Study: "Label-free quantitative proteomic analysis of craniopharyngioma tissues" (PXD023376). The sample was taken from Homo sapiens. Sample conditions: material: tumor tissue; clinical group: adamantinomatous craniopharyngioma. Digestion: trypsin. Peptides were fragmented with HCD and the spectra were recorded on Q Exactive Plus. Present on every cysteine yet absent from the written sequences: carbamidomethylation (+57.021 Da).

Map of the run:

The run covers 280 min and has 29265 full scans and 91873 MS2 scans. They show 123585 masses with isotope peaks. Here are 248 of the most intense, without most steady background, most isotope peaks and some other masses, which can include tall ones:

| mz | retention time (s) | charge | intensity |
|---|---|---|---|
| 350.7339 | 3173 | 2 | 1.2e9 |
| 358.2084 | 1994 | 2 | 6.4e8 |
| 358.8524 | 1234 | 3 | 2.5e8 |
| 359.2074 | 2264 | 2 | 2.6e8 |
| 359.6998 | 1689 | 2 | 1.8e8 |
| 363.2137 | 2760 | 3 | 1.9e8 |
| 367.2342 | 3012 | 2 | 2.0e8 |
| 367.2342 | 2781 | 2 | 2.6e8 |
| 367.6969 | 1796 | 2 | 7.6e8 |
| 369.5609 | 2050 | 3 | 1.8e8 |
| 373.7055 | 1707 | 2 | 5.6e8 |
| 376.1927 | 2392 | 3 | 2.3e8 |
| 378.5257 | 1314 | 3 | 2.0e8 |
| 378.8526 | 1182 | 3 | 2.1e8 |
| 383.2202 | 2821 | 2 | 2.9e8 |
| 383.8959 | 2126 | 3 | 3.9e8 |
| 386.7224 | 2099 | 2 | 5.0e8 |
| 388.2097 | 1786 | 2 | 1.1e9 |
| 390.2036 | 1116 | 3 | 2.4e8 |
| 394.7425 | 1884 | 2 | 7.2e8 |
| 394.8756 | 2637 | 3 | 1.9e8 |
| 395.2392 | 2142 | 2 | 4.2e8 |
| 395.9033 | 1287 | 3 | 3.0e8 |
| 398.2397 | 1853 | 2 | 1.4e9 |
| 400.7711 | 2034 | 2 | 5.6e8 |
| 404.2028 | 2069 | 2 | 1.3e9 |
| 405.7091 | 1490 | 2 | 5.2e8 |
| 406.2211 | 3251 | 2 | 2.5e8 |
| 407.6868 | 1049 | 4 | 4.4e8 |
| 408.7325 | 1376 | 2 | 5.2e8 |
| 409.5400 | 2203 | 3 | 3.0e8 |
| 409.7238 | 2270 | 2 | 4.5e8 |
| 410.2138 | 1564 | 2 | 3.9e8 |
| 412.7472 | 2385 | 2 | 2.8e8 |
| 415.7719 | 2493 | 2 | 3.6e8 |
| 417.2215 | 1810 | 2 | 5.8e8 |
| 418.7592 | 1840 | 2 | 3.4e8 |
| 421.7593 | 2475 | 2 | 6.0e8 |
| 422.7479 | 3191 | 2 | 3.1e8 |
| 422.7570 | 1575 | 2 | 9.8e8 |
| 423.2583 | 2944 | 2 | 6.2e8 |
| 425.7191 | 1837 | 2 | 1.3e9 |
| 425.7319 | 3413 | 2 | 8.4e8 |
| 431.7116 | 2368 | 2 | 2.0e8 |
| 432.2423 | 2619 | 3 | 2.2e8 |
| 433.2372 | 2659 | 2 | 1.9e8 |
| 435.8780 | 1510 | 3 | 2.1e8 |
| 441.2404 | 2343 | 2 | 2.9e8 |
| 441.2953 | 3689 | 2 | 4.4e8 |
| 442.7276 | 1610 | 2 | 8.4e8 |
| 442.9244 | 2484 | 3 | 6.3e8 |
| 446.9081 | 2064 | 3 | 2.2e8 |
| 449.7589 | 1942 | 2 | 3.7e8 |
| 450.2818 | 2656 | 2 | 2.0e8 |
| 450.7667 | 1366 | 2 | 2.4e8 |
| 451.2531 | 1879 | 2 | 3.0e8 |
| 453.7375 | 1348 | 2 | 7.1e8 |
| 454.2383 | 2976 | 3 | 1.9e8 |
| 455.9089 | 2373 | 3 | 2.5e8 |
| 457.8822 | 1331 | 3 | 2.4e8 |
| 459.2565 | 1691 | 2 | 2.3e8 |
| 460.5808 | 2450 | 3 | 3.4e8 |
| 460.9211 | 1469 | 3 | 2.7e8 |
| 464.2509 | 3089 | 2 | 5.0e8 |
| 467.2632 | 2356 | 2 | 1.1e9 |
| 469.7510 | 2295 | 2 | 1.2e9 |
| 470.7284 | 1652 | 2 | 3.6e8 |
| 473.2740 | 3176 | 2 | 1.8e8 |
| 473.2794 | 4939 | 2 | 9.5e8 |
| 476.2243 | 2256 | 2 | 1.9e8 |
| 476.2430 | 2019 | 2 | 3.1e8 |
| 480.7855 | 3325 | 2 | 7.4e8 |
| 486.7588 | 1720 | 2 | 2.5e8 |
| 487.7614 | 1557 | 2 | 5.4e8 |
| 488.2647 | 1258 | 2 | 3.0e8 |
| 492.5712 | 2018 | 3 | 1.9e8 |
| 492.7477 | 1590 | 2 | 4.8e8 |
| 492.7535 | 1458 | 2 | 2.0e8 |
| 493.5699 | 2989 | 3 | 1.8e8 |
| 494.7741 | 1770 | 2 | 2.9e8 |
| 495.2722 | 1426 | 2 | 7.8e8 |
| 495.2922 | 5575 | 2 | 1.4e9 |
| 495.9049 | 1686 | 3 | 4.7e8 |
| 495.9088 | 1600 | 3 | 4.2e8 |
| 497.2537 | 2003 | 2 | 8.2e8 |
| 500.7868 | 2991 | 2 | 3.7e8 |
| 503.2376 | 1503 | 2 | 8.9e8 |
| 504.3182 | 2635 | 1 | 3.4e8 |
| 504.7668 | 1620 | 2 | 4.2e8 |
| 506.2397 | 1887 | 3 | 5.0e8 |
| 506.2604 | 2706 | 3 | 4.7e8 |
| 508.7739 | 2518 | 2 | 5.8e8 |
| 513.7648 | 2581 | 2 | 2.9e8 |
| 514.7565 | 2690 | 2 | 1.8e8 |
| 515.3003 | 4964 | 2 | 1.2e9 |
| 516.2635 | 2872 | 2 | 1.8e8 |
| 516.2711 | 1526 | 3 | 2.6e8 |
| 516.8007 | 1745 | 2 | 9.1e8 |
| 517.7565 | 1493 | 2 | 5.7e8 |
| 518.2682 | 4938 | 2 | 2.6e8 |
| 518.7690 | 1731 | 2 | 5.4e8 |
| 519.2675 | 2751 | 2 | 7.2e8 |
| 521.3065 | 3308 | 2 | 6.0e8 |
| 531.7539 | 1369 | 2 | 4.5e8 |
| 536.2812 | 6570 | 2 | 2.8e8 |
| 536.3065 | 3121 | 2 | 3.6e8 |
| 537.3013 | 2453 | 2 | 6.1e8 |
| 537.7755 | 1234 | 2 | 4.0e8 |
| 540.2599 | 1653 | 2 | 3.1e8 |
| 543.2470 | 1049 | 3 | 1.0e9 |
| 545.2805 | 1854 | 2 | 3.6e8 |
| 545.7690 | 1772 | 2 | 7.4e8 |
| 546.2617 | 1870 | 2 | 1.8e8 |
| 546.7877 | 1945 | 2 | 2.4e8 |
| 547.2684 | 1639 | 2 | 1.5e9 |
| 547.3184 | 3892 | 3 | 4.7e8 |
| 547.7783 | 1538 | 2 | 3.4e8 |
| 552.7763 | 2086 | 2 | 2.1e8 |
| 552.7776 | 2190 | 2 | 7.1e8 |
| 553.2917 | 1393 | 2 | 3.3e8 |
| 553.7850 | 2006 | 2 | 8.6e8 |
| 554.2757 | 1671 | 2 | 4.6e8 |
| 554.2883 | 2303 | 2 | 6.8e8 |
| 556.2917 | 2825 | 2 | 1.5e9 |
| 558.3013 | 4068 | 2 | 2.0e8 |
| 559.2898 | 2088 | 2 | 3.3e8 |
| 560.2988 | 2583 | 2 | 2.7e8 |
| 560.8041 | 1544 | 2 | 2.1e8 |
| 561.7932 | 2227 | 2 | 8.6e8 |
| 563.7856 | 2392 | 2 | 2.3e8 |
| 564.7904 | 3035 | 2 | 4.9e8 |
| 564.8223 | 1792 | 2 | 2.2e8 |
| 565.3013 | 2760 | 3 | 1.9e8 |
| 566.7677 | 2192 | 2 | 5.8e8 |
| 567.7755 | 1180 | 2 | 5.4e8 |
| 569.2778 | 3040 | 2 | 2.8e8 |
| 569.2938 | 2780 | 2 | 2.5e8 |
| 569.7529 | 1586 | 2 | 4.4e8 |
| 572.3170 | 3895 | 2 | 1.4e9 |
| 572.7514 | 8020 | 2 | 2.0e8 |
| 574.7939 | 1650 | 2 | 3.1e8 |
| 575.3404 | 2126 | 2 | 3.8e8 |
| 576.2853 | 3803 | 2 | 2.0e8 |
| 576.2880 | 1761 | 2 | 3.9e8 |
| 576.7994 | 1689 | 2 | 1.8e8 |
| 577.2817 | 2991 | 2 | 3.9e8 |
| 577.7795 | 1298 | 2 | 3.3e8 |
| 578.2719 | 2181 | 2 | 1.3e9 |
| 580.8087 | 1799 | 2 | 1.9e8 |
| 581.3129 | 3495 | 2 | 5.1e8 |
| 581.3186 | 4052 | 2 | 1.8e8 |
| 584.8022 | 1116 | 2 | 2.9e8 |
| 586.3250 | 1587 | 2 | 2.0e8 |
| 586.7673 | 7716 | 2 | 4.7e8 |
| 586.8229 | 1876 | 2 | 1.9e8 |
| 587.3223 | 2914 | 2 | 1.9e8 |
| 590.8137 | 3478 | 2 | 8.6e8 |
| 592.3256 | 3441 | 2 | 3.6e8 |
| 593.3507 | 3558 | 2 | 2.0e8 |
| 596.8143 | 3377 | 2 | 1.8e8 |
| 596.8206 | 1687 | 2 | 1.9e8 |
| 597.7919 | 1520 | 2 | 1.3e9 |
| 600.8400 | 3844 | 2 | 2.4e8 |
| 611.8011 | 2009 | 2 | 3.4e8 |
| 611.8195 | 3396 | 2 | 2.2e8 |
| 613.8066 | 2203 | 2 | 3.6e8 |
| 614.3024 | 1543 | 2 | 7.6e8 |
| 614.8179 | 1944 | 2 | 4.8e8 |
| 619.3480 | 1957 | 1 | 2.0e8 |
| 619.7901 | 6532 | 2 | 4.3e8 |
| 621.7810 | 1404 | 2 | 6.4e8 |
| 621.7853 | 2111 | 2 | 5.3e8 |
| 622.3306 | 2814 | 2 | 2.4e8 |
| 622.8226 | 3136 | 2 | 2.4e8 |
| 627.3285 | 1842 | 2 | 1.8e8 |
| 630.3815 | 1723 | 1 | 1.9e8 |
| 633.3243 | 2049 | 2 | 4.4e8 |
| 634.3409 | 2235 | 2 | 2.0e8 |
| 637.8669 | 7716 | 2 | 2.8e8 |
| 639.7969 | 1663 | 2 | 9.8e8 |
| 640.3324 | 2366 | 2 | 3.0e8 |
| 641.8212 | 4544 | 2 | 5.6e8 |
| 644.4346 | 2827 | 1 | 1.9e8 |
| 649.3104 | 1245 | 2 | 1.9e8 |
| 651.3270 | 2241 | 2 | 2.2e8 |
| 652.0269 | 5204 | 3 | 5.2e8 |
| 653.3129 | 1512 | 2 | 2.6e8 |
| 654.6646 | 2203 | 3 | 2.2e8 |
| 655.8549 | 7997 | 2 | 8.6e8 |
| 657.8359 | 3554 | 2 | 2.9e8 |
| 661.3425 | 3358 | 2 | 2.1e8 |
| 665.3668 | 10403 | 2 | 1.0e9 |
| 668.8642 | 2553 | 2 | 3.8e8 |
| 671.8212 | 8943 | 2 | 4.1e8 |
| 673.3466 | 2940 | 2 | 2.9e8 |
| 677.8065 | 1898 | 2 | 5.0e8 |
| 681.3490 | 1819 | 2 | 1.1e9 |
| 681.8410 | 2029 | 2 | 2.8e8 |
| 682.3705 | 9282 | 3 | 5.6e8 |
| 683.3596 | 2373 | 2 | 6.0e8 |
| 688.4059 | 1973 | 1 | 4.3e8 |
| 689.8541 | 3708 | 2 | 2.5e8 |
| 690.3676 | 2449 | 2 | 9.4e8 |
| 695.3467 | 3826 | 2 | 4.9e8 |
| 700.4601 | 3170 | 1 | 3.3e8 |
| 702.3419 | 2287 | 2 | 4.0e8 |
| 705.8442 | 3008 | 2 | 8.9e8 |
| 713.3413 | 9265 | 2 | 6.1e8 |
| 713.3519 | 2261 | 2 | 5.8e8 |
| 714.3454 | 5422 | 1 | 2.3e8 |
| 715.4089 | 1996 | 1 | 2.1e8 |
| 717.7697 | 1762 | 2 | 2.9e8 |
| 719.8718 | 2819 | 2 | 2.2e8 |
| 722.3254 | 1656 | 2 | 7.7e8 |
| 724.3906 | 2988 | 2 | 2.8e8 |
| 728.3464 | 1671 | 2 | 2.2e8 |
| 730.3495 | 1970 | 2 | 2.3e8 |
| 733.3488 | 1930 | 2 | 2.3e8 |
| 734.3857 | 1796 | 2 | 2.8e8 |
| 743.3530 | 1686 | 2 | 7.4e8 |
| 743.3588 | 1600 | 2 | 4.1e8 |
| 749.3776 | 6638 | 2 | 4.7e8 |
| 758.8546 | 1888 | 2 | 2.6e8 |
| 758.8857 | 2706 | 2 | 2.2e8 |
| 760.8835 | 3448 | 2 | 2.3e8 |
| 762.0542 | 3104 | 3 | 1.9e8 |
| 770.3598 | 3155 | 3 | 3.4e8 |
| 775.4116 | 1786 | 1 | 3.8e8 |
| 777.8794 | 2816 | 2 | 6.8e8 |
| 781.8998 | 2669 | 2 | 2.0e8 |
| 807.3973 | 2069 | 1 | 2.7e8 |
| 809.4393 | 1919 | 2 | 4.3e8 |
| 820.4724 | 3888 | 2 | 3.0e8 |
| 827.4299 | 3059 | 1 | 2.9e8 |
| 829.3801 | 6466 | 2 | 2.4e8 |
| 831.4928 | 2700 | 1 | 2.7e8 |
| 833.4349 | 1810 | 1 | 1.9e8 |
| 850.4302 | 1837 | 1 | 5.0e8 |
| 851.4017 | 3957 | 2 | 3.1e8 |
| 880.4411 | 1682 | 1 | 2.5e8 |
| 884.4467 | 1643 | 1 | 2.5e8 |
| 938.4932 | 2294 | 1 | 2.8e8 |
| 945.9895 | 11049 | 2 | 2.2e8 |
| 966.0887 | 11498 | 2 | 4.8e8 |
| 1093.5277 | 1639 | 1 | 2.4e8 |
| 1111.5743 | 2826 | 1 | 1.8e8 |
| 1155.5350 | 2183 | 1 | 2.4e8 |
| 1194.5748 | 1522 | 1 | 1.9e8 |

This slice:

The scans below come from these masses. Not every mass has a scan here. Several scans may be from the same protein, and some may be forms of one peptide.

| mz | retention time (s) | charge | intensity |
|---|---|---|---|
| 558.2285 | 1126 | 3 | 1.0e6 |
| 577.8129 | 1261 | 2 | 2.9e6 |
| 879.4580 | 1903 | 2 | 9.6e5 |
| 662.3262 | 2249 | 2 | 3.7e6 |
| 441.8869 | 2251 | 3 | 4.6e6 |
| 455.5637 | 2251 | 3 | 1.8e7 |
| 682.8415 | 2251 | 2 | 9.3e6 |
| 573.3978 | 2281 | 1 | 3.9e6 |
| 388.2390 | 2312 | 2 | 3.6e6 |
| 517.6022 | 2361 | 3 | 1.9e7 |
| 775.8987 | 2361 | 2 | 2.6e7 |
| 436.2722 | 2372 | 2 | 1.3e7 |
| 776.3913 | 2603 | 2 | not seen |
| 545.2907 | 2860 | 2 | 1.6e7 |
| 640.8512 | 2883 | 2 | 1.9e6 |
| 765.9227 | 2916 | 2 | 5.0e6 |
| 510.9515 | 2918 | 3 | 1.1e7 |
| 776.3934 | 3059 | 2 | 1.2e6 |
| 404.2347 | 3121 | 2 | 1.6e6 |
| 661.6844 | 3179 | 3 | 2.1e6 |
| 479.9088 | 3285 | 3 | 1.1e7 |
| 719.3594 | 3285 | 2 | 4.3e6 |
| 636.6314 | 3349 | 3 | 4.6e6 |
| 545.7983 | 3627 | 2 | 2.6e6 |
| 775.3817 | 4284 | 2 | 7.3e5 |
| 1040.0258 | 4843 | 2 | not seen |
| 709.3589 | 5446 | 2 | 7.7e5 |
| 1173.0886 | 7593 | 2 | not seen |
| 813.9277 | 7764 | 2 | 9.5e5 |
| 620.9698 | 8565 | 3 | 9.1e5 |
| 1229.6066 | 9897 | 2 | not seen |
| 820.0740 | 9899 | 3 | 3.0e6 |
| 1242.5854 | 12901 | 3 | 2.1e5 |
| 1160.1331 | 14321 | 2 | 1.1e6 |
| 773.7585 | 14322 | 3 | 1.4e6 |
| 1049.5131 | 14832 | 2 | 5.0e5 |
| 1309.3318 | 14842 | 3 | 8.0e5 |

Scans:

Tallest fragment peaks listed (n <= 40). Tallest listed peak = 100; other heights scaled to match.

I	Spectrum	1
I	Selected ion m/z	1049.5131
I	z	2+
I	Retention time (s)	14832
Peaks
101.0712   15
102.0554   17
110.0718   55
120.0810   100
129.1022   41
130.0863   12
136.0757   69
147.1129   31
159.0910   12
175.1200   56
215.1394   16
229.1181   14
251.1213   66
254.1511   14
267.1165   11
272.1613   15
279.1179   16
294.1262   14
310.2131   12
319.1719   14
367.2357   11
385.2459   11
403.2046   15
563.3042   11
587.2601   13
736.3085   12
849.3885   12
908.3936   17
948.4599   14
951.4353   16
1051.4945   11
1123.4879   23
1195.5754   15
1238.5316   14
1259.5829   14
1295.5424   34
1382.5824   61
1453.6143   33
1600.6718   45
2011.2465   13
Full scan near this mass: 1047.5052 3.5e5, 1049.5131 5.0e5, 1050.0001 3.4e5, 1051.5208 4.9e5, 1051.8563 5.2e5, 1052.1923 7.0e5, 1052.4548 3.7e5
Assignments:
120.08,immonium F
159.09,immonium W
175.12,y1
215.14,int(LT)
254.15,b3-H2O
272.16,b3
319.17,y3
367.24,b4-H2O
385.25,b4
908.39,y8
1123.49,y11
1238.53,y12
1295.54,y13
1382.58,y14
1453.61,y15
1600.67,y16
Candidate: GLTLLFASGDSGAGCWSVSGR, 0.90

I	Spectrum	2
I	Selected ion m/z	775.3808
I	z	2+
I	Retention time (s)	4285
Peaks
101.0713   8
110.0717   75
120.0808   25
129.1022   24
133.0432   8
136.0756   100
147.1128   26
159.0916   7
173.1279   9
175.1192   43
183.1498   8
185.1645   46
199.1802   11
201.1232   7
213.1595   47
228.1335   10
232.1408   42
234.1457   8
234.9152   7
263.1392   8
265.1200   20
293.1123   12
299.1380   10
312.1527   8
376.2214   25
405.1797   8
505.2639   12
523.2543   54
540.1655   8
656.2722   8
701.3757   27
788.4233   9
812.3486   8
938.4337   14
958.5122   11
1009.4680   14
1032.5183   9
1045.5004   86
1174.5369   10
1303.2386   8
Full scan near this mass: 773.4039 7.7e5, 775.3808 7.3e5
Assignments:
129.10,y1-H2O
133.04,immonium C(cam)
136.08,immonium Y
147.11,y1
185.16,a2
213.16,b2
234.15,y2
263.14,int(VY)
265.12,int(YE-CO)
293.11,int(YE)
312.15,int(PVD)
376.22,b3
505.26,b4
523.25,y10²⁺
656.27,int(PCSPVD)
701.38,y7
788.42,y8
1045.50,b9
1174.54,y11
Candidate: LVYEPCSPVDGVSK, 0.99

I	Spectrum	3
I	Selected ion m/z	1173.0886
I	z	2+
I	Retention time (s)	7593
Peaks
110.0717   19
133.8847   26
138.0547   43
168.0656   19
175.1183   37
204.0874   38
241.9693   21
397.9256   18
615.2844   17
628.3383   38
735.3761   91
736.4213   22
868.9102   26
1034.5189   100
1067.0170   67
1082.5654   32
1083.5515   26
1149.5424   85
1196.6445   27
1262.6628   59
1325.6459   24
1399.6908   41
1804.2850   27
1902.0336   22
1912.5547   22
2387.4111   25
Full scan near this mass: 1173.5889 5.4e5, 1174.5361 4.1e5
Assignments:
110.07,immonium H
175.12,y1
735.38,y6
868.91,y15²⁺
1034.52,y9
1067.02,y19²⁺
1083.55,b10
1149.54,y10
1196.64,b11
1399.69,y12
Candidate: VLGPELSSYHLDGLEPATQYR, 0.90

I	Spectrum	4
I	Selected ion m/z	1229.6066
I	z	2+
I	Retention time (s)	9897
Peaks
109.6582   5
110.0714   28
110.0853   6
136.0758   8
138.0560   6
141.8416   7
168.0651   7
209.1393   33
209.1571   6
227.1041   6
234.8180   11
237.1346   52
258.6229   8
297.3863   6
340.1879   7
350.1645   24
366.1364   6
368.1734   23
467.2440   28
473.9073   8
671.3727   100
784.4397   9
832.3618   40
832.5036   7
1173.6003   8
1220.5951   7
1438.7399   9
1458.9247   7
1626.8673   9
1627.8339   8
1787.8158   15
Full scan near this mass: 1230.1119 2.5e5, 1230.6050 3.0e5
Assignments:
110.07,immonium H
136.08,immonium Y
209.14,a2
227.10,int(PE)
237.13,b2
340.19,int(IPE)
350.16,b3-H2O
368.17,b3
467.24,b4
671.37,y6
832.36,b7
1220.60,precursor-H2O²⁺
1626.87,y14
1787.82,b15
Candidate: HVMVYSDPQDLFNQIPELQGK, 0.90

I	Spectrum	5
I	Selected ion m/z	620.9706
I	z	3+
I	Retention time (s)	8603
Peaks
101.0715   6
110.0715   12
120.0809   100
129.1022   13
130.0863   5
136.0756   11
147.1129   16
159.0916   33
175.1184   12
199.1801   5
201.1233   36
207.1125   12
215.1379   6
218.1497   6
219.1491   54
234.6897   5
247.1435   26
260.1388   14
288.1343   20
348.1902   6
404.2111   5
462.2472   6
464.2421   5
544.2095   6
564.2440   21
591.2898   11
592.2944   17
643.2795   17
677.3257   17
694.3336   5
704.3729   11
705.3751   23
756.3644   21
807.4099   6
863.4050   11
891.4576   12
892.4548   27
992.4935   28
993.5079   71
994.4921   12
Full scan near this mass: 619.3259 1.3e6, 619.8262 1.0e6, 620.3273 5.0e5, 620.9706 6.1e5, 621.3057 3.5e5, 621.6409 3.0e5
Assignments:
101.07,immonium Q
110.07,immonium H
129.10,y1-H2O
130.09,y1-NH3
136.08,immonium Y
147.11,y1
159.09,immonium W
201.12,y2-NH3
218.15,y2
404.21,y4
544.21,b4
564.24,y5
643.28,b5
677.33,y6
756.36,b6
863.41,y7
Candidate: YHQDVLIEWLCGEAK, 0.99

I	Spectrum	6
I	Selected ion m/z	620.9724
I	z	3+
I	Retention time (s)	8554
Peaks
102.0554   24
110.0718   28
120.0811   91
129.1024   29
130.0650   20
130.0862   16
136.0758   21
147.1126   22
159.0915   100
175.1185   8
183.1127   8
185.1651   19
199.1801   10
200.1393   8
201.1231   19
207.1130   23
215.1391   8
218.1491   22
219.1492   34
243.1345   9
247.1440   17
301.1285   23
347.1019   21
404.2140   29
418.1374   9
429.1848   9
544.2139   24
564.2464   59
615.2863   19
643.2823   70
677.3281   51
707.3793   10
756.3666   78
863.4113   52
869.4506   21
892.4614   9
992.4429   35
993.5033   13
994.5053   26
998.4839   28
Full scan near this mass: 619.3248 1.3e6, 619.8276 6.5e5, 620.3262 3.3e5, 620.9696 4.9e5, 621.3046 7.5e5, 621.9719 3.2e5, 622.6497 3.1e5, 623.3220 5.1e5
Same precursor as scan 5. The peaks in common include scan 5's b5, b6, y1, y2, y4, y5, y6 and y7.
Assignments:
102.06,immonium E
110.07,immonium H
129.10,y1-H2O
130.09,y1-NH3
136.08,immonium Y
147.11,y1
159.09,immonium W
200.14,y2-H2O
201.12,y2-NH3
215.14,int(IE-CO)
218.15,y2
243.13,int(IE)
301.13,b2
347.10,int(CGE)
404.21,y4
418.14,int(CGEA)
429.18,b3
544.21,b4
564.25,y5
615.29,precursor-NH3³⁺
643.28,b5
677.33,y6
756.37,b6
863.41,y7
869.45,b7
992.44,y8
998.48,b8
Candidate: YHQDVLIEWLCGEAK, 0.99

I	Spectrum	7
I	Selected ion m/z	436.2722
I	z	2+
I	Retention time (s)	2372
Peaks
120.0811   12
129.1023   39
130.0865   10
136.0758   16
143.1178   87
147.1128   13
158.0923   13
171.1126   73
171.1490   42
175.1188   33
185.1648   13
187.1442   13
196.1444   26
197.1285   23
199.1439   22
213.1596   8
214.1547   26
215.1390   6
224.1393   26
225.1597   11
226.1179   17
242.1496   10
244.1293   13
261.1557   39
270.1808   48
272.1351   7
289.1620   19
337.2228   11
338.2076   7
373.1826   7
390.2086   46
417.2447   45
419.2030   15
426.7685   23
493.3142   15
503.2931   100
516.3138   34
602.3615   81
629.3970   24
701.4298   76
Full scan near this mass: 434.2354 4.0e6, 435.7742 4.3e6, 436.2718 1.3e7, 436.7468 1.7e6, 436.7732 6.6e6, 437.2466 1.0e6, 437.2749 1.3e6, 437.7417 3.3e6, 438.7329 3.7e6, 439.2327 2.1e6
Assignments:
143.12,a2
158.09,y1-NH3
171.11,b2
171.15,int(VV-CO)
175.12,y1
185.16,int(VL-CO)
187.14,int(LT-CO)
197.13,int(LT-H2O)
199.14,int(VV)
213.16,int(VL)
215.14,int(LT)
270.18,b3
272.14,y3-NH3
289.16,y3
373.18,y4-NH3
390.21,y4
503.29,y5
602.36,y6
701.43,y7
Candidate: AVVVLTGGR, 0.99

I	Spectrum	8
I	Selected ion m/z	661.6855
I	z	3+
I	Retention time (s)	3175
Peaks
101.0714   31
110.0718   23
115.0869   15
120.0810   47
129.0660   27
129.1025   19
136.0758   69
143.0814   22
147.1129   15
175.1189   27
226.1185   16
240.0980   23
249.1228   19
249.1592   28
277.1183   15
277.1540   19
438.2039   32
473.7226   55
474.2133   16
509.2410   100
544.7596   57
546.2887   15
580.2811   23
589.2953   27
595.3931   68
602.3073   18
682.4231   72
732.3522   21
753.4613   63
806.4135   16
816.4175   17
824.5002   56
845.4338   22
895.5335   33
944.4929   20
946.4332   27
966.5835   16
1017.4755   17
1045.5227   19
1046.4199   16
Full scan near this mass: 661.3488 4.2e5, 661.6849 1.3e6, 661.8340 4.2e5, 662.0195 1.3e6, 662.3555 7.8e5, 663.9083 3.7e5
Assignments:
101.07,immonium Q
110.07,immonium H
115.09,int(AA-CO)
129.07,int(GA)
143.08,int(AA)
175.12,y1
226.12,b2
438.20,b9²⁺
473.72,b10²⁺
509.24,b11²⁺
544.76,b12²⁺
580.28,b13²⁺
595.39,y5
602.31,b6
682.42,y6
753.46,y7
824.50,y8
895.53,y9
946.43,b10
1017.48,b11
Candidate: PQHPAASEGAAAAAASPPLLR, 0.99

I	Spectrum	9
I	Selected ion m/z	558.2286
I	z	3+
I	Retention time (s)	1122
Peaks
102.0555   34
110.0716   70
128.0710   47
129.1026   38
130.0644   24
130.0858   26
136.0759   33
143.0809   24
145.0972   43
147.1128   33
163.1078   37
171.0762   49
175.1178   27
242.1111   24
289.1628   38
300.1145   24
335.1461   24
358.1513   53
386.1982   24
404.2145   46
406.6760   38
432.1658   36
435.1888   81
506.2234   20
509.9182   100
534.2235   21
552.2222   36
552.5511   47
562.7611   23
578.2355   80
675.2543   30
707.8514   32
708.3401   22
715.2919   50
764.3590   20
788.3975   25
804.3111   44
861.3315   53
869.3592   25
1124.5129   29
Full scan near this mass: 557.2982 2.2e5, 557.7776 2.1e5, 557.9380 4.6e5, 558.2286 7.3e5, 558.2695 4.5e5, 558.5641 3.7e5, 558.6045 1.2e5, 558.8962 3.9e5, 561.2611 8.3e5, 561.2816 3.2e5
Assignments:
102.06,immonium E
110.07,immonium H
175.12,y1
289.16,y2
300.11,b2-NH3
358.15,y5²⁺
406.68,y6²⁺
432.17,b3
435.19,y7²⁺
552.22,precursor-H2O³⁺
552.55,precursor-NH3³⁺
578.24,y4
715.29,y5
804.31,b6
861.33,b7
869.36,y7
Candidate: CRDGWEGPHCENR, 0.99

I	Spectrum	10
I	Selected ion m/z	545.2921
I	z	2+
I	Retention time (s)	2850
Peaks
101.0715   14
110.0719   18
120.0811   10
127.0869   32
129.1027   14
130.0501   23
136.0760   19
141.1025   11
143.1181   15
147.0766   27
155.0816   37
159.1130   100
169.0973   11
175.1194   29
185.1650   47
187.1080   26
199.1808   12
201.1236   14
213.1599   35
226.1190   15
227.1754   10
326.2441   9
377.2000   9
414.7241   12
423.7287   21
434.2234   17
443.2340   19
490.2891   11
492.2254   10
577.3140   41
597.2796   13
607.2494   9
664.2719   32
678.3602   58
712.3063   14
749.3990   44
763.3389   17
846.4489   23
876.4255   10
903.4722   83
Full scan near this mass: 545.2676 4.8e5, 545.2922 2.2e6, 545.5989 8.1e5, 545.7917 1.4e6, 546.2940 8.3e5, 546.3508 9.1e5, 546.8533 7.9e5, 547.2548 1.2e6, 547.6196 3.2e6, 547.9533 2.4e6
Assignments:
127.09,int(GP-CO)
155.08,int(GP)
159.11,a2
169.10,b2-H2O
175.12,y1
187.11,b2
201.12,int(SL)
226.12,b3-H2O
377.20,y3
414.72,y8-H2O²⁺
423.73,y8²⁺
443.23,y9-H2O²⁺
577.31,y5
678.36,y6
749.40,y7
846.45,y8
903.47,y9
Candidate: SVGPATSLMAR, 0.99

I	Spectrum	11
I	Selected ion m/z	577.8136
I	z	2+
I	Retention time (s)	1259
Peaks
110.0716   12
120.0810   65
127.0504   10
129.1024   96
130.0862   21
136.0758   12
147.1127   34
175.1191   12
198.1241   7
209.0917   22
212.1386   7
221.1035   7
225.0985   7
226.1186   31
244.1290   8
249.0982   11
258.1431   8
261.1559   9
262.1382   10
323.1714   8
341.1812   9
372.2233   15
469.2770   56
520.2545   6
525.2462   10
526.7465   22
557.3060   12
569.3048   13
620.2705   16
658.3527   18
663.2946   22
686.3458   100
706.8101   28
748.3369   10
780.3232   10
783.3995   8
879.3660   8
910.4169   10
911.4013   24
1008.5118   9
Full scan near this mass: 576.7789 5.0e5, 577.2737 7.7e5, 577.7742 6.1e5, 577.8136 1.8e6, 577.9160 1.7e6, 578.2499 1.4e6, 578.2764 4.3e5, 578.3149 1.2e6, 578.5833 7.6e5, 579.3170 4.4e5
Assignments:
129.10,y1-H2O
130.09,y1-NH3
147.11,y1
258.14,y2-NH3
323.17,int(PPQ)
372.22,y3
469.28,y4
557.31,b5
658.35,a6
686.35,b6
783.40,b7
1008.51,b9
Candidate: RETGLEPPQK, 0.90

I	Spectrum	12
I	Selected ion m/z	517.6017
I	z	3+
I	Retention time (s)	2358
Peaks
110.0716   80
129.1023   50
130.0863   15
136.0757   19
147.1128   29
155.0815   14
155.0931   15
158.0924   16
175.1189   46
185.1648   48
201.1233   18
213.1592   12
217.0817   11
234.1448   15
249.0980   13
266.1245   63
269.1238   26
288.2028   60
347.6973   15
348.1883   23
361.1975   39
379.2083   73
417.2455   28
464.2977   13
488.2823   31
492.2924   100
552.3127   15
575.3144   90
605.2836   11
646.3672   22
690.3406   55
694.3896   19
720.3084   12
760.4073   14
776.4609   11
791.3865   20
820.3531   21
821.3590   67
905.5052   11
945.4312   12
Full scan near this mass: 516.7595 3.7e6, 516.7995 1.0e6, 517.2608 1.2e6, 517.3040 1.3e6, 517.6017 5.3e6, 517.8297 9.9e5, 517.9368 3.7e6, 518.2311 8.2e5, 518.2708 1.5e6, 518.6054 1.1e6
Assignments:
110.07,immonium H
155.08,int(PG)
158.09,y1-NH3
175.12,y1
217.08,int(TD)
249.10,b2-NH3
266.12,b2
269.12,int(PGN)
288.20,y2
361.20,b3-H2O
379.21,b3
417.25,y3
464.30,a4
488.28,y4
492.29,b4
575.31,y5
646.37,b6
690.34,y6
760.41,b7
791.39,y7
945.43,y9-NH3
Candidate: HQILPGNTDSAEIR, 0.99

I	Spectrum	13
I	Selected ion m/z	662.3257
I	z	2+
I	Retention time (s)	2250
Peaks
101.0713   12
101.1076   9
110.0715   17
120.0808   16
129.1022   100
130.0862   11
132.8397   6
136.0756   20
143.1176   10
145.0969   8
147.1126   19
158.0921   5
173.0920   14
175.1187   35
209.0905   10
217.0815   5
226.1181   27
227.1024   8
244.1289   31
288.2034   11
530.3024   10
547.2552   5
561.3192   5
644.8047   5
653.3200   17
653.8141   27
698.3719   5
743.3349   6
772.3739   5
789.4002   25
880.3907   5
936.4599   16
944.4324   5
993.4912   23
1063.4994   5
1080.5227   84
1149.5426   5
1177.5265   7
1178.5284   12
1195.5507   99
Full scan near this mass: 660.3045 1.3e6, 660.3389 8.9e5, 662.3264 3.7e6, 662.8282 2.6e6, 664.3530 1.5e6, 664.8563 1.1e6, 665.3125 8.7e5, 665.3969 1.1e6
Assignments:
101.07,immonium Q
101.11,a1
120.08,immonium F
158.09,y1-NH3
175.12,y1
226.12,b2-H2O
227.10,b2-NH3
244.13,b2
288.20,y2
530.30,y4
653.32,precursor-H2O²⁺
653.81,precursor-NH3²⁺
772.37,y6-NH3
789.40,y6
993.49,y8
1063.50,y9-NH3
1080.52,y9
1149.54,b10
1178.53,y10-NH3
1195.55,y10
Candidate: KDSGFQMNQLR, 0.99

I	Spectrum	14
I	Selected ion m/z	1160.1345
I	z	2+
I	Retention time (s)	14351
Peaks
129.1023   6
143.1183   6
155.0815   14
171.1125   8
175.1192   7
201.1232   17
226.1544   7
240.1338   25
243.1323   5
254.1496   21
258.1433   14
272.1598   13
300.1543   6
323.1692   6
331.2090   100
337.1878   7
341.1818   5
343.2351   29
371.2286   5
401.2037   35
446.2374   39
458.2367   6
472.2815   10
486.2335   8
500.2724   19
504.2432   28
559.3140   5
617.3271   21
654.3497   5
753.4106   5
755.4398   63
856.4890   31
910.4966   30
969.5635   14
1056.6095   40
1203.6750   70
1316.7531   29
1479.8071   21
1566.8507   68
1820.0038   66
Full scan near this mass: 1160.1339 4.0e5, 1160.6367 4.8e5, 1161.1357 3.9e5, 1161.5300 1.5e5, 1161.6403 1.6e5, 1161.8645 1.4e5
Assignments:
143.12,int(GL-CO)
155.08,int(PG)
171.11,int(GL)
175.12,y1
201.12,b2
240.13,b3-H2O
243.13,int(LE)
254.15,int(PGV)
258.14,b3
272.16,int(TGL)
300.15,int(GLE)
331.21,y3
341.18,int(PGVS)
343.24,a4
371.23,b4
401.20,int(TGLE)
446.24,y4
500.27,b5
504.24,int(PGVSY)
559.31,y5
617.33,int(PGVSYI)
654.35,b7
753.41,b8
755.44,y7
856.49,y8
910.50,y17²⁺
969.56,y9
1056.61,y10
1203.68,y11
1316.75,y12
1479.81,y13
1566.85,y14
1820.00,y17
Candidate: VTGLEPGVSYIFSLTPVLDGVR, 0.99

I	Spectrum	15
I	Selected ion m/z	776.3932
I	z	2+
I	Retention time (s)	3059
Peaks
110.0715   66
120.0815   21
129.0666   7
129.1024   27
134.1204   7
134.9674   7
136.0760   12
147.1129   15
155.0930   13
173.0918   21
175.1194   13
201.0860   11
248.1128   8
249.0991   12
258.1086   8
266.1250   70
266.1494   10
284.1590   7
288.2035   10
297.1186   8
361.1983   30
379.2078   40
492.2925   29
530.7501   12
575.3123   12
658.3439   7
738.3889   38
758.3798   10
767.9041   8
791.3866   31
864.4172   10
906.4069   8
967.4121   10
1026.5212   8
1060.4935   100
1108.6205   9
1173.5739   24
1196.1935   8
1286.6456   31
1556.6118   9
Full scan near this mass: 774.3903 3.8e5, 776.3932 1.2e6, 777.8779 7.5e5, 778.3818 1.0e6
Against scan 12, this peptide measures about 0.99 Da heavier. The peaks in common include scan 12's b2, b3, b4, y1, y2, y5 and y7.
Assignments:
110.07,immonium H
173.09,int(AE-CO)
175.12,y1
201.09,int(AE)
248.11,b2-H2O
249.10,b2-NH3
266.13,b2
288.20,y2
361.20,b3-H2O
379.21,b3
492.29,b4
530.75,y10²⁺
575.31,y5
791.39,y7
906.41,y8
1060.49,y10
1173.57,y11
1286.65,y12
Candidate: HQILPGN(deam)TDSAEIR, 0.98

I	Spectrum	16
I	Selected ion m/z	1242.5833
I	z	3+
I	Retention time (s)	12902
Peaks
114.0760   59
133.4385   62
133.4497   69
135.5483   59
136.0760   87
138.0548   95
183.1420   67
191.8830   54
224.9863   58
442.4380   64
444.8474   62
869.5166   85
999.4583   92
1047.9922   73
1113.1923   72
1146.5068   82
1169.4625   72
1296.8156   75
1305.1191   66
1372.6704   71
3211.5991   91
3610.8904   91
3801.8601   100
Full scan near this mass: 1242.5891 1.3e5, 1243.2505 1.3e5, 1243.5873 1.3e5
Assignments: nothing assigned
Candidate: no reliable match

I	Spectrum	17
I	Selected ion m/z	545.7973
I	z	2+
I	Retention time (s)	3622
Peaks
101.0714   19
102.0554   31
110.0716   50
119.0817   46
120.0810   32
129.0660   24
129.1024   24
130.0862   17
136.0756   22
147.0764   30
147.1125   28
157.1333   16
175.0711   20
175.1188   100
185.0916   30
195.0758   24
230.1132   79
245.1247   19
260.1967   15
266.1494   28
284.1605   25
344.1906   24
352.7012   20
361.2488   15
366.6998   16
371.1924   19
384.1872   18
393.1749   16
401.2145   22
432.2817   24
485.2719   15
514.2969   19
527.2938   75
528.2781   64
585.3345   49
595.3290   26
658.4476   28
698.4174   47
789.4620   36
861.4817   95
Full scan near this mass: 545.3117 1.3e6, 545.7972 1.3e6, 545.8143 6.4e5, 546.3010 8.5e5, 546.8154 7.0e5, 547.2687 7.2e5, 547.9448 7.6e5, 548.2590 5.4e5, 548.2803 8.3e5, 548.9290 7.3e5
Assignments:
101.07,immonium Q
102.06,immonium E
136.08,immonium Y
175.12,y1
230.11,b2
384.19,y3-NH3
393.17,b3
401.21,y3
514.30,y4
585.33,y5
698.42,y6
861.48,y7
Candidate: TQYLALPER, 0.99

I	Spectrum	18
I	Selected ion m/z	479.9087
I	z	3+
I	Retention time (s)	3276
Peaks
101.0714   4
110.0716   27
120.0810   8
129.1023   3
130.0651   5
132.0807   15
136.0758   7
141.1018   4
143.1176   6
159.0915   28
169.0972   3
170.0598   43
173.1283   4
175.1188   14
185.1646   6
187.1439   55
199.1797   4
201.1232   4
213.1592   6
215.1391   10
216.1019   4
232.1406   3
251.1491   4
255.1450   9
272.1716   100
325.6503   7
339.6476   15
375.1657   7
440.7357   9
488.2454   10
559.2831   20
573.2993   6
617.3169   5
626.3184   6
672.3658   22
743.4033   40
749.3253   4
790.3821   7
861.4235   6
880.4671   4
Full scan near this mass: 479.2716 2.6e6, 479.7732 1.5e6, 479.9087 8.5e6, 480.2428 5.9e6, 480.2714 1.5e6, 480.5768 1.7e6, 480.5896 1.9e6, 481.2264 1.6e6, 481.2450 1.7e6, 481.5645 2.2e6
Assignments:
110.07,immonium H
159.09,immonium W
175.12,y1
251.15,int(LH)
255.15,y2-NH3
272.17,y2
440.74,y8²⁺
488.25,y4
559.28,y5
617.32,y11-H2O²⁺
626.32,y11²⁺
672.37,y6
743.40,y7
861.42,b7-H2O
880.47,y8
Candidate: WEELHALASEPR, 0.99

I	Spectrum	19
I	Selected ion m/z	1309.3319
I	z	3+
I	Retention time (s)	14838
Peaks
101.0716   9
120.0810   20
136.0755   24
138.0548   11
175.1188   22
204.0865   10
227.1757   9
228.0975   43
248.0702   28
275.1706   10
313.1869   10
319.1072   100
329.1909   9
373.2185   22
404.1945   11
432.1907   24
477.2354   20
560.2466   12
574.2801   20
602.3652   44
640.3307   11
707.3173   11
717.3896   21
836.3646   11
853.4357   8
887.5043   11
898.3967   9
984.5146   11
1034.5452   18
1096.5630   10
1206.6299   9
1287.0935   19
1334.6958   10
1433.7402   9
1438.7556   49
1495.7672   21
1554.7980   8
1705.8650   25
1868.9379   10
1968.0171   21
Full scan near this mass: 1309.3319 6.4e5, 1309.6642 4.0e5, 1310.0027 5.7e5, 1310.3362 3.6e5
Assignments:
101.07,immonium Q
120.08,immonium F
136.08,immonium Y
175.12,y1
248.07,b2
313.19,int(ALQ)
319.11,b3
373.22,y3
404.19,a4
432.19,b4
560.25,b5
602.37,y5
640.33,int(PDVTQV)
707.32,b6
717.39,y6
836.36,b7
853.44,y16²⁺
887.50,y8
984.51,y18²⁺
1034.55,y9
1206.63,y11
1334.70,y12
1438.76,y27²⁺
1495.77,y28²⁺
1705.87,y16
1868.94,y17
1968.02,y18
Candidate: SCALQFEVNPDVTQVGLVVYGSQVQTAFGLDTKPTR via the M+1 peak, 0.98

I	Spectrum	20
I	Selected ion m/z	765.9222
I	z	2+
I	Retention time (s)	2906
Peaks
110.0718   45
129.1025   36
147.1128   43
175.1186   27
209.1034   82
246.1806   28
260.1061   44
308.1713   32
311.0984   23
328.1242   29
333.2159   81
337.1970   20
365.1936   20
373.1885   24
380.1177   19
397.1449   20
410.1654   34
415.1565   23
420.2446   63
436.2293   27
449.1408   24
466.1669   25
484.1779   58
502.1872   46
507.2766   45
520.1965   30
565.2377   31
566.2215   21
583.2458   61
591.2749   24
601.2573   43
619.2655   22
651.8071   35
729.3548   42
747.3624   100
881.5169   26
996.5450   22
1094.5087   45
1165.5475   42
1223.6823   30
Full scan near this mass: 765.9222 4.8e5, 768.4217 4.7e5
Assignments:
110.07,immonium H
175.12,y1
209.10,b2
308.17,b3
436.23,b5
881.52,y9
996.55,y10
1223.68,y13
Candidate: AHVAGVDGPPASVVVR, 0.90

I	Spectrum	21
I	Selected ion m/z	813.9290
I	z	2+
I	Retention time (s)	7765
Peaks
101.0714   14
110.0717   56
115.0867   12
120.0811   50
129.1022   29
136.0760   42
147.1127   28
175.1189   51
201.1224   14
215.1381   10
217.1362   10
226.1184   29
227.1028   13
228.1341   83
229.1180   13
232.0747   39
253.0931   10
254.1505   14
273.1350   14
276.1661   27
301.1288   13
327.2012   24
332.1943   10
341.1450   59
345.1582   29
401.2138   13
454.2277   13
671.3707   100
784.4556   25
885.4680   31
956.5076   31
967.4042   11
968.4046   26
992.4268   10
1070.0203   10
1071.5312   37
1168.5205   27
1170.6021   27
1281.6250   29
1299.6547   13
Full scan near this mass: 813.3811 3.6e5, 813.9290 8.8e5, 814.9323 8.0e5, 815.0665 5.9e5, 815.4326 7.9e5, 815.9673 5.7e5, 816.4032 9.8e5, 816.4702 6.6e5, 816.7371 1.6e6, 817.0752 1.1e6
Assignments:
101.07,immonium Q
120.08,immonium F
129.10,y1-H2O
147.11,y1
226.12,b2
332.19,y3
341.15,b3
454.23,b4
671.37,y6
784.46,y7
Candidate: PQDLFNQIPELQGK, 0.95

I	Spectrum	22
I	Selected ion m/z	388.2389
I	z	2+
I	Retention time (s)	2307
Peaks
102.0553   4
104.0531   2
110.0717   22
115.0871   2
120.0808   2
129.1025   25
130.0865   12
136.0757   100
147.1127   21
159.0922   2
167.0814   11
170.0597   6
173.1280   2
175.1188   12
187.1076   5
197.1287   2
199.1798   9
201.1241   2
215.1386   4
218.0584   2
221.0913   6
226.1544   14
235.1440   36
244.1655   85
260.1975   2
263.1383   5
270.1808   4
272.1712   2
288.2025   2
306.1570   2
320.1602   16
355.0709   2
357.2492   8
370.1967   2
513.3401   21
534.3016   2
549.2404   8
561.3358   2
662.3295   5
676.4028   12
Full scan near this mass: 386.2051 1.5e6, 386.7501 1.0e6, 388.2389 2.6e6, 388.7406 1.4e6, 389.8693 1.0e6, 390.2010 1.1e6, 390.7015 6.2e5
Assignments:
129.10,y1-H2O
130.09,y1-NH3
136.08,immonium Y
147.11,y1
221.09,int(YG)
226.15,y2-H2O
235.14,a2
244.17,y2
263.14,b2
270.18,int(GVI)
320.16,b3
357.25,y3
513.34,y5
676.40,y6
Candidate: VYGVIPK, 0.99

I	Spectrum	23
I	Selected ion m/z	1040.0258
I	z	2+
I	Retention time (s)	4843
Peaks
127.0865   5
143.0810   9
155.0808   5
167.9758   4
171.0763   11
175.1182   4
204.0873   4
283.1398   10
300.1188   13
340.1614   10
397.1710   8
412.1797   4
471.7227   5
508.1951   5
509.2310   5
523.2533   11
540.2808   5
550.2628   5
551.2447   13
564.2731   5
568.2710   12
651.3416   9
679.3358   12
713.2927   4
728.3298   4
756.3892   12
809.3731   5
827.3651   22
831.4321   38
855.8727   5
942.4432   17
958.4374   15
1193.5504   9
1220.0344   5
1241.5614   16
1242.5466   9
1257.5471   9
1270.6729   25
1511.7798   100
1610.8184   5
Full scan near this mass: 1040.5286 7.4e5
Assignments:
127.09,a2
155.08,b2
175.12,y1
283.14,int(PGQ)
340.16,b4
412.18,int(PGQE)
550.26,b6-H2O
551.24,b6-NH3
564.27,y5
568.27,b6
756.39,y15²⁺
809.37,b9
831.43,y8
1270.67,y12
1511.78,y15
Candidate: GPGQEVPGSPQTLPGISSSQR, 0.90

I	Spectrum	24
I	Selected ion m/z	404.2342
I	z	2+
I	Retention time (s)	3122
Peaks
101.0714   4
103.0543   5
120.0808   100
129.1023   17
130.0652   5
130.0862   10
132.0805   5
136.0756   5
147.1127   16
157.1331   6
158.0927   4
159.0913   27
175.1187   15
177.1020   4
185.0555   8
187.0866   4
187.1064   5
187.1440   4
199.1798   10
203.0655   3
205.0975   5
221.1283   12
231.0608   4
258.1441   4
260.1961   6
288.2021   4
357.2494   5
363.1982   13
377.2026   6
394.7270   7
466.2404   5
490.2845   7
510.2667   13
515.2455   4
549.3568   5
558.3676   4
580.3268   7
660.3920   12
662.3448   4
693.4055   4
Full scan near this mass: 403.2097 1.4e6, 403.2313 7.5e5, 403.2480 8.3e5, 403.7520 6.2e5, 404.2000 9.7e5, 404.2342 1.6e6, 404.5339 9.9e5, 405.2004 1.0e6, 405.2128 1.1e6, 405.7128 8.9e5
Assignments:
120.08,immonium F
129.10,y1-H2O
130.09,y1-NH3
147.11,y1
177.10,a2
187.09,b2-H2O
205.10,b2
258.14,y2-H2O
377.20,y3
490.28,y4
660.39,y6
Candidate: FGILTEK, 0.99

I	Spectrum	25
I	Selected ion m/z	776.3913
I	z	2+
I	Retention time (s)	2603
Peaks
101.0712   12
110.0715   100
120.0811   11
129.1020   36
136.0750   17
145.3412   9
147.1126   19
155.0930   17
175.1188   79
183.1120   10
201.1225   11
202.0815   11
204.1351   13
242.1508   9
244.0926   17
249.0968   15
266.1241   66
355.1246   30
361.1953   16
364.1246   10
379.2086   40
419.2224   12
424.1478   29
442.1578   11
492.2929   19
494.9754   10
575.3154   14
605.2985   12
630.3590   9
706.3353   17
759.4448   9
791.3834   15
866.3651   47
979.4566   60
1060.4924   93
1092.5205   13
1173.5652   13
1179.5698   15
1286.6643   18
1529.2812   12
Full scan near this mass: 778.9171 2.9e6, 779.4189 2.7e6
Same precursor as scan 15, but 8 min earlier. Recurring here: scan 15's b3, b4, y1, y5, y7, y10, y11 and y12.
Assignments:
101.07,immonium Q
110.07,immonium H
175.12,y1
242.15,int(QI)
249.10,b2-NH3
266.12,b2
361.20,b3-H2O
379.21,b3
492.29,b4
575.32,y5
791.38,y7
1060.49,y10
1173.57,y11
1286.66,y12
Candidate: HQILPGN(deam)TDSAEIR, 0.85

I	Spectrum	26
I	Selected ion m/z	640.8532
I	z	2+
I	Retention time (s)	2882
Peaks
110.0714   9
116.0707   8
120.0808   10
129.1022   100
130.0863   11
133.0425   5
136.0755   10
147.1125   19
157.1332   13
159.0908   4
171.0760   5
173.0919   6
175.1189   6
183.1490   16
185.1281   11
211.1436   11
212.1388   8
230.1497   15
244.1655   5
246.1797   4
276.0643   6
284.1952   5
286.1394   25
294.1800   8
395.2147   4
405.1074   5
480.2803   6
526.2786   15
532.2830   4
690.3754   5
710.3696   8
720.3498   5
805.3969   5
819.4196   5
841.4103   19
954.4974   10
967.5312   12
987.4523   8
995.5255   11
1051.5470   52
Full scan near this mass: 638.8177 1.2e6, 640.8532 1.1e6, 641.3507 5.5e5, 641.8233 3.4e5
Assignments:
120.08,immonium F
129.10,y1-H2O
130.09,y1-NH3
147.11,y1
212.14,b2-H2O
230.15,b2
246.18,y2
480.28,y4
526.28,y9²⁺
710.37,y6
841.41,y7
954.50,y8
1051.55,y9
Candidate: TKPLMTEFSVK, 0.90

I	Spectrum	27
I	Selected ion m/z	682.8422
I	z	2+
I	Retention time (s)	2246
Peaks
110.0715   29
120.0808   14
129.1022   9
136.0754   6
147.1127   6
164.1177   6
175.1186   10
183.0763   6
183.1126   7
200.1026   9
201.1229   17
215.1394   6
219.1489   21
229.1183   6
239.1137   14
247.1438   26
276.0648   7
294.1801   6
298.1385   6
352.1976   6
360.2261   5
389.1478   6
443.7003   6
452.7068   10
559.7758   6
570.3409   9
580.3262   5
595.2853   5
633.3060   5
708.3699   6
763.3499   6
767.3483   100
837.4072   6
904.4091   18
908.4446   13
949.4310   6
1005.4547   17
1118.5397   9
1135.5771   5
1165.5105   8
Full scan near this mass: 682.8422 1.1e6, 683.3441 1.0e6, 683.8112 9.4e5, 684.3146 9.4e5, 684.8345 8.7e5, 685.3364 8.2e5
Assignments:
110.07,immonium H
120.08,immonium F
136.08,immonium Y
175.12,y1
215.14,int(LT)
219.15,a2
239.11,int(TH)
247.14,b2
352.20,int(LTH)
360.23,b3
443.70,y7-H2O²⁺
452.71,y7²⁺
559.78,y9²⁺
580.33,b5-H2O
633.31,y10²⁺
767.35,y6
904.41,y7
1005.45,y8
1118.54,y9
Candidate: VFLTHPATCYR, 0.99

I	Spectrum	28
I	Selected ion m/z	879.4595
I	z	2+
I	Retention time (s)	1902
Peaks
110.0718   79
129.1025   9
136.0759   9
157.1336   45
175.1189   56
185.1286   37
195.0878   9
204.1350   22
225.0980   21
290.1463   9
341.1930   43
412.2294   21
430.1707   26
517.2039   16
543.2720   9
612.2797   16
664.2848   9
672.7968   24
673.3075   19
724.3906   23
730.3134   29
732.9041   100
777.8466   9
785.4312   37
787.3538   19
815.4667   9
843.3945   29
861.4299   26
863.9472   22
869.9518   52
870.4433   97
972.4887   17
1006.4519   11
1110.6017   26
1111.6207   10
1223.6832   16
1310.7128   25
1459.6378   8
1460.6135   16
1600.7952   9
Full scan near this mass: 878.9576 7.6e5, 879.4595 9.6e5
Assignments:
110.07,immonium H
136.08,immonium Y
175.12,y1
225.10,int(HS)
430.17,b3
517.20,b4
612.28,b5-H2O
724.39,y13-NH3²⁺
732.90,y13²⁺
785.43,y7
869.95,precursor-H2O²⁺
870.44,precursor-NH3²⁺
972.49,b8
1110.60,y10-NH3
1223.68,y11-NH3
1310.71,y12-NH3
Candidate: YEHSISVRPQQLSGR via the M+1 peak, 0.90

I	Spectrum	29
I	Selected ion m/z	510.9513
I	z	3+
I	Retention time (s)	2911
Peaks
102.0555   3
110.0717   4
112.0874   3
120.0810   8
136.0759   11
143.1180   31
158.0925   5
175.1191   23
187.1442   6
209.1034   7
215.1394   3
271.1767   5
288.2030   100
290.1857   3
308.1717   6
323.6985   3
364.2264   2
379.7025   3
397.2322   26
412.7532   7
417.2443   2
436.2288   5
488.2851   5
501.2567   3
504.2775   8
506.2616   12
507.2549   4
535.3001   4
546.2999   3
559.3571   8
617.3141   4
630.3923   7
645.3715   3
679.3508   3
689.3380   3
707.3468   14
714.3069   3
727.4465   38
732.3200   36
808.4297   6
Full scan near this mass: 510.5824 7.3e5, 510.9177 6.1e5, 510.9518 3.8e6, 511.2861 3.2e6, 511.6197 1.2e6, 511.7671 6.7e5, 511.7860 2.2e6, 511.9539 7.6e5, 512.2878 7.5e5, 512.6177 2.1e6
Same neutral mass as scan 20, at another charge and at about the same time. Recurring here: scan 20's b2, b3, b5 and y1.
Assignments:
110.07,immonium H
112.09,immonium R-NH3
158.09,y1-NH3
175.12,y1
209.10,b2
271.18,y5-H2O²⁺
308.17,b3
364.23,y7²⁺
412.75,y8²⁺
436.23,b5
535.30,b6
559.36,y5
630.39,y6
679.35,a8
689.34,b8-H2O
707.35,b8
727.45,y7
Candidate: AHVAGVDGPPASVVVR, 0.99

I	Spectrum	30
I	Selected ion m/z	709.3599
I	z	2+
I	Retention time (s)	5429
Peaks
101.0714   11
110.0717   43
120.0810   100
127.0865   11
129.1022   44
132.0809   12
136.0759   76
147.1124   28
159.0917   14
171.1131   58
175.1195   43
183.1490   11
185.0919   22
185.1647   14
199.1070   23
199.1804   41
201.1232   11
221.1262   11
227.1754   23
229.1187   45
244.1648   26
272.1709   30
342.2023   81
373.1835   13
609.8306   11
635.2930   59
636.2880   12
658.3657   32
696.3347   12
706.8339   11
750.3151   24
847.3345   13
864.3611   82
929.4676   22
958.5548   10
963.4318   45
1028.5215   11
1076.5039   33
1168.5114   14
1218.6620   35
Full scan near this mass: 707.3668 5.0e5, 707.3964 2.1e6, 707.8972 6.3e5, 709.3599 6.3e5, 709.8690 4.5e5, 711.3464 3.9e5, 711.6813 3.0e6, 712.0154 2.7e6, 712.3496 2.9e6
Assignments:
101.07,immonium Q
175.12,y1
201.12,a2
229.12,b2
342.20,b3
373.18,y3-NH3
635.29,y6
750.32,y7
847.33,y8-NH3
864.36,y8
963.43,y9
1028.52,b10
1076.50,y10
Candidate: IDILVNN(deam)GGMSQR, 0.99

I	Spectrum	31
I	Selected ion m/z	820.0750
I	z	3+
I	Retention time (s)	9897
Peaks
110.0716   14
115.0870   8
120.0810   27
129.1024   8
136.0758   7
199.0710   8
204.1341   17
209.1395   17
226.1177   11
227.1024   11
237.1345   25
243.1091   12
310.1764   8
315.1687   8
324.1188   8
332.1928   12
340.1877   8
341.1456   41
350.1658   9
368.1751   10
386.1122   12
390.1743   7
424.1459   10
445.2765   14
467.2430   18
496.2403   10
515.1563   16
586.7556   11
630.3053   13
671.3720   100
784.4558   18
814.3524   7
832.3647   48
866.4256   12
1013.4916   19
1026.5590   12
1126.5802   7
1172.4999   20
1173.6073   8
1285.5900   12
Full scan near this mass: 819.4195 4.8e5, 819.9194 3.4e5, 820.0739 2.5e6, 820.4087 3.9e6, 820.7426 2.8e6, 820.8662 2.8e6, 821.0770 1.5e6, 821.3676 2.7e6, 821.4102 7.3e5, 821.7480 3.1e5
The same neutral mass as scan 4, in a different charge state and at about the same time. The peaks in common include scan 4's b2, b3, b4, b7 and y6.
Assignments:
110.07,immonium H
120.08,immonium F
129.10,y1-H2O
136.08,immonium Y
204.13,y2
209.14,a2
226.12,int(PQ)
227.10,int(PE)
237.13,b2
243.11,int(NQ)
315.17,y3-NH3
332.19,y3
340.19,int(IPE)
341.15,int(DPQ)
350.17,b3-H2O
368.18,b3
390.17,int(FNQ)
445.28,y4
467.24,b4
586.76,b10²⁺
630.31,b5
671.37,y6
784.46,y7
814.35,b7-H2O
832.36,b7
1026.56,y9
1172.50,b10
1285.59,b11
Candidate: HVMVYSDPQDLFNQIPELQGK, 0.99

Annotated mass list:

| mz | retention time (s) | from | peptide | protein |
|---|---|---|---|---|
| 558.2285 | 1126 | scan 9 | CRDGWEGPHCENR | VWA2 |
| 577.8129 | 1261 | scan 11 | RETGLEPPQK | COL7A1 |
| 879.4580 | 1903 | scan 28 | YEHSISVRPQQLSGR via the M+1 peak | ITIH5 |
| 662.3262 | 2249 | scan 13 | KDSGFQMNQLR | TF |
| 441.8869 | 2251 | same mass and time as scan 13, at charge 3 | KDSGFQMNQLR | TF |
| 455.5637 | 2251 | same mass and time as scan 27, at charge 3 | VFLTHPATCYR | VWA2 |
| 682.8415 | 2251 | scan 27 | VFLTHPATCYR | VWA2 |
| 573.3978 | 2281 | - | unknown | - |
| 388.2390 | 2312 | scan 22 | VYGVIPK | RNASET2 |
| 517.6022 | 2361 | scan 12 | HQILPGNTDSAEIR | COL7A1 |
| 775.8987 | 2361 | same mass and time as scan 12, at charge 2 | HQILPGNTDSAEIR | COL7A1 |
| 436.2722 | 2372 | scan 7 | AVVVLTGGR | VWA2 |
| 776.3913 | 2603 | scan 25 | HQILPGN(deam)TDSAEIR | COL7A1 |
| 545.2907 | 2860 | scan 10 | SVGPATSLMAR | COL7A1 |
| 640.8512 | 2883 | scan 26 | TKPLMTEFSVK | ITIH5 |
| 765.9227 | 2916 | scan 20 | AHVAGVDGPPASVVVR | COL7A1 |
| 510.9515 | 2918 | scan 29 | AHVAGVDGPPASVVVR | COL7A1 |
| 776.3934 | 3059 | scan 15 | HQILPGN(deam)TDSAEIR | COL7A1 |
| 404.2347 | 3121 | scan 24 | FGILTEK | ETFDH |
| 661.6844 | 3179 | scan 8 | PQHPAASEGAAAAAASPPLLR | VAT1 |
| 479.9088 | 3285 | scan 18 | WEELHALASEPR | VWA2 |
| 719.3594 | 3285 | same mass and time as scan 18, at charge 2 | WEELHALASEPR | VWA2 |
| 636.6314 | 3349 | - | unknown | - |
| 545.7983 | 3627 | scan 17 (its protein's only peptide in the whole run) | TQYLALPER | DLX1 (or a close relative) (rests on one peptide) |
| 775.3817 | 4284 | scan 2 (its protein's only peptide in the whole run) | LVYEPCSPVDGVSK | SDK2 (rests on one peptide) |
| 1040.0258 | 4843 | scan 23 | GPGQEVPGSPQTLPGISSSQR | COL7A1 |
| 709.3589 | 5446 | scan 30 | IDILVNN(deam)GGMSQR | DHRS7 |
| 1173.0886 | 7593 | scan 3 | VLGPELSSYHLDGLEPATQYR | COL7A1 |
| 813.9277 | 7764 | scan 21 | PQDLFNQIPELQGK | VWA2 |
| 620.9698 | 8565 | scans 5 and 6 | YHQDVLIEWLCGEAK | VWA2 |
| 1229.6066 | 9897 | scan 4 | HVMVYSDPQDLFNQIPELQGK | VWA2 |
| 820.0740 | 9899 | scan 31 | HVMVYSDPQDLFNQIPELQGK | VWA2 |
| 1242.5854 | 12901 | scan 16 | unknown | - |
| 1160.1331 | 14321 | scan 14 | VTGLEPGVSYIFSLTPVLDGVR | COL7A1 |
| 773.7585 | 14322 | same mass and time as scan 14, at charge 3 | VTGLEPGVSYIFSLTPVLDGVR | COL7A1 |
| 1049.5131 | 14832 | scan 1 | GLTLLFASGDSGAGCWSVSGR | TPP1 |
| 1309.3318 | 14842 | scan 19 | SCALQFEVNPDVTQVGLVVYGSQVQTAFGLDTKPTR via the M+1 peak | VWA2 |

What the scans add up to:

- Scans 3, 10, 11, 12, 14, 15, 20, 23, 25 and 29: 7 peptides of Collagen alpha-1(VII) chain (COL7A1, Q02388). These scans cover residues 402-412, 450-459, 755-770, 819-832, 911-931 and 994-1036 of its 2944 residues.
- Scans 4, 5, 6, 7, 9, 18, 19, 21, 27 and 31: 8 peptides of von Willebrand factor A domain-containing protein 2 (VWA2, Q5GFL6). These scans cover residues 190-201, 282-292, 496-516, 556-591, 635-643, 696-710 and 738-750 of its 755 residues.
- Scans 26 and 28: 2 peptides of Inter-alpha-trypsin inhibitor heavy chain H5 (ITIH5, Q86UX2). These scans cover residues 47-57 and 170-184 of its 942 residues.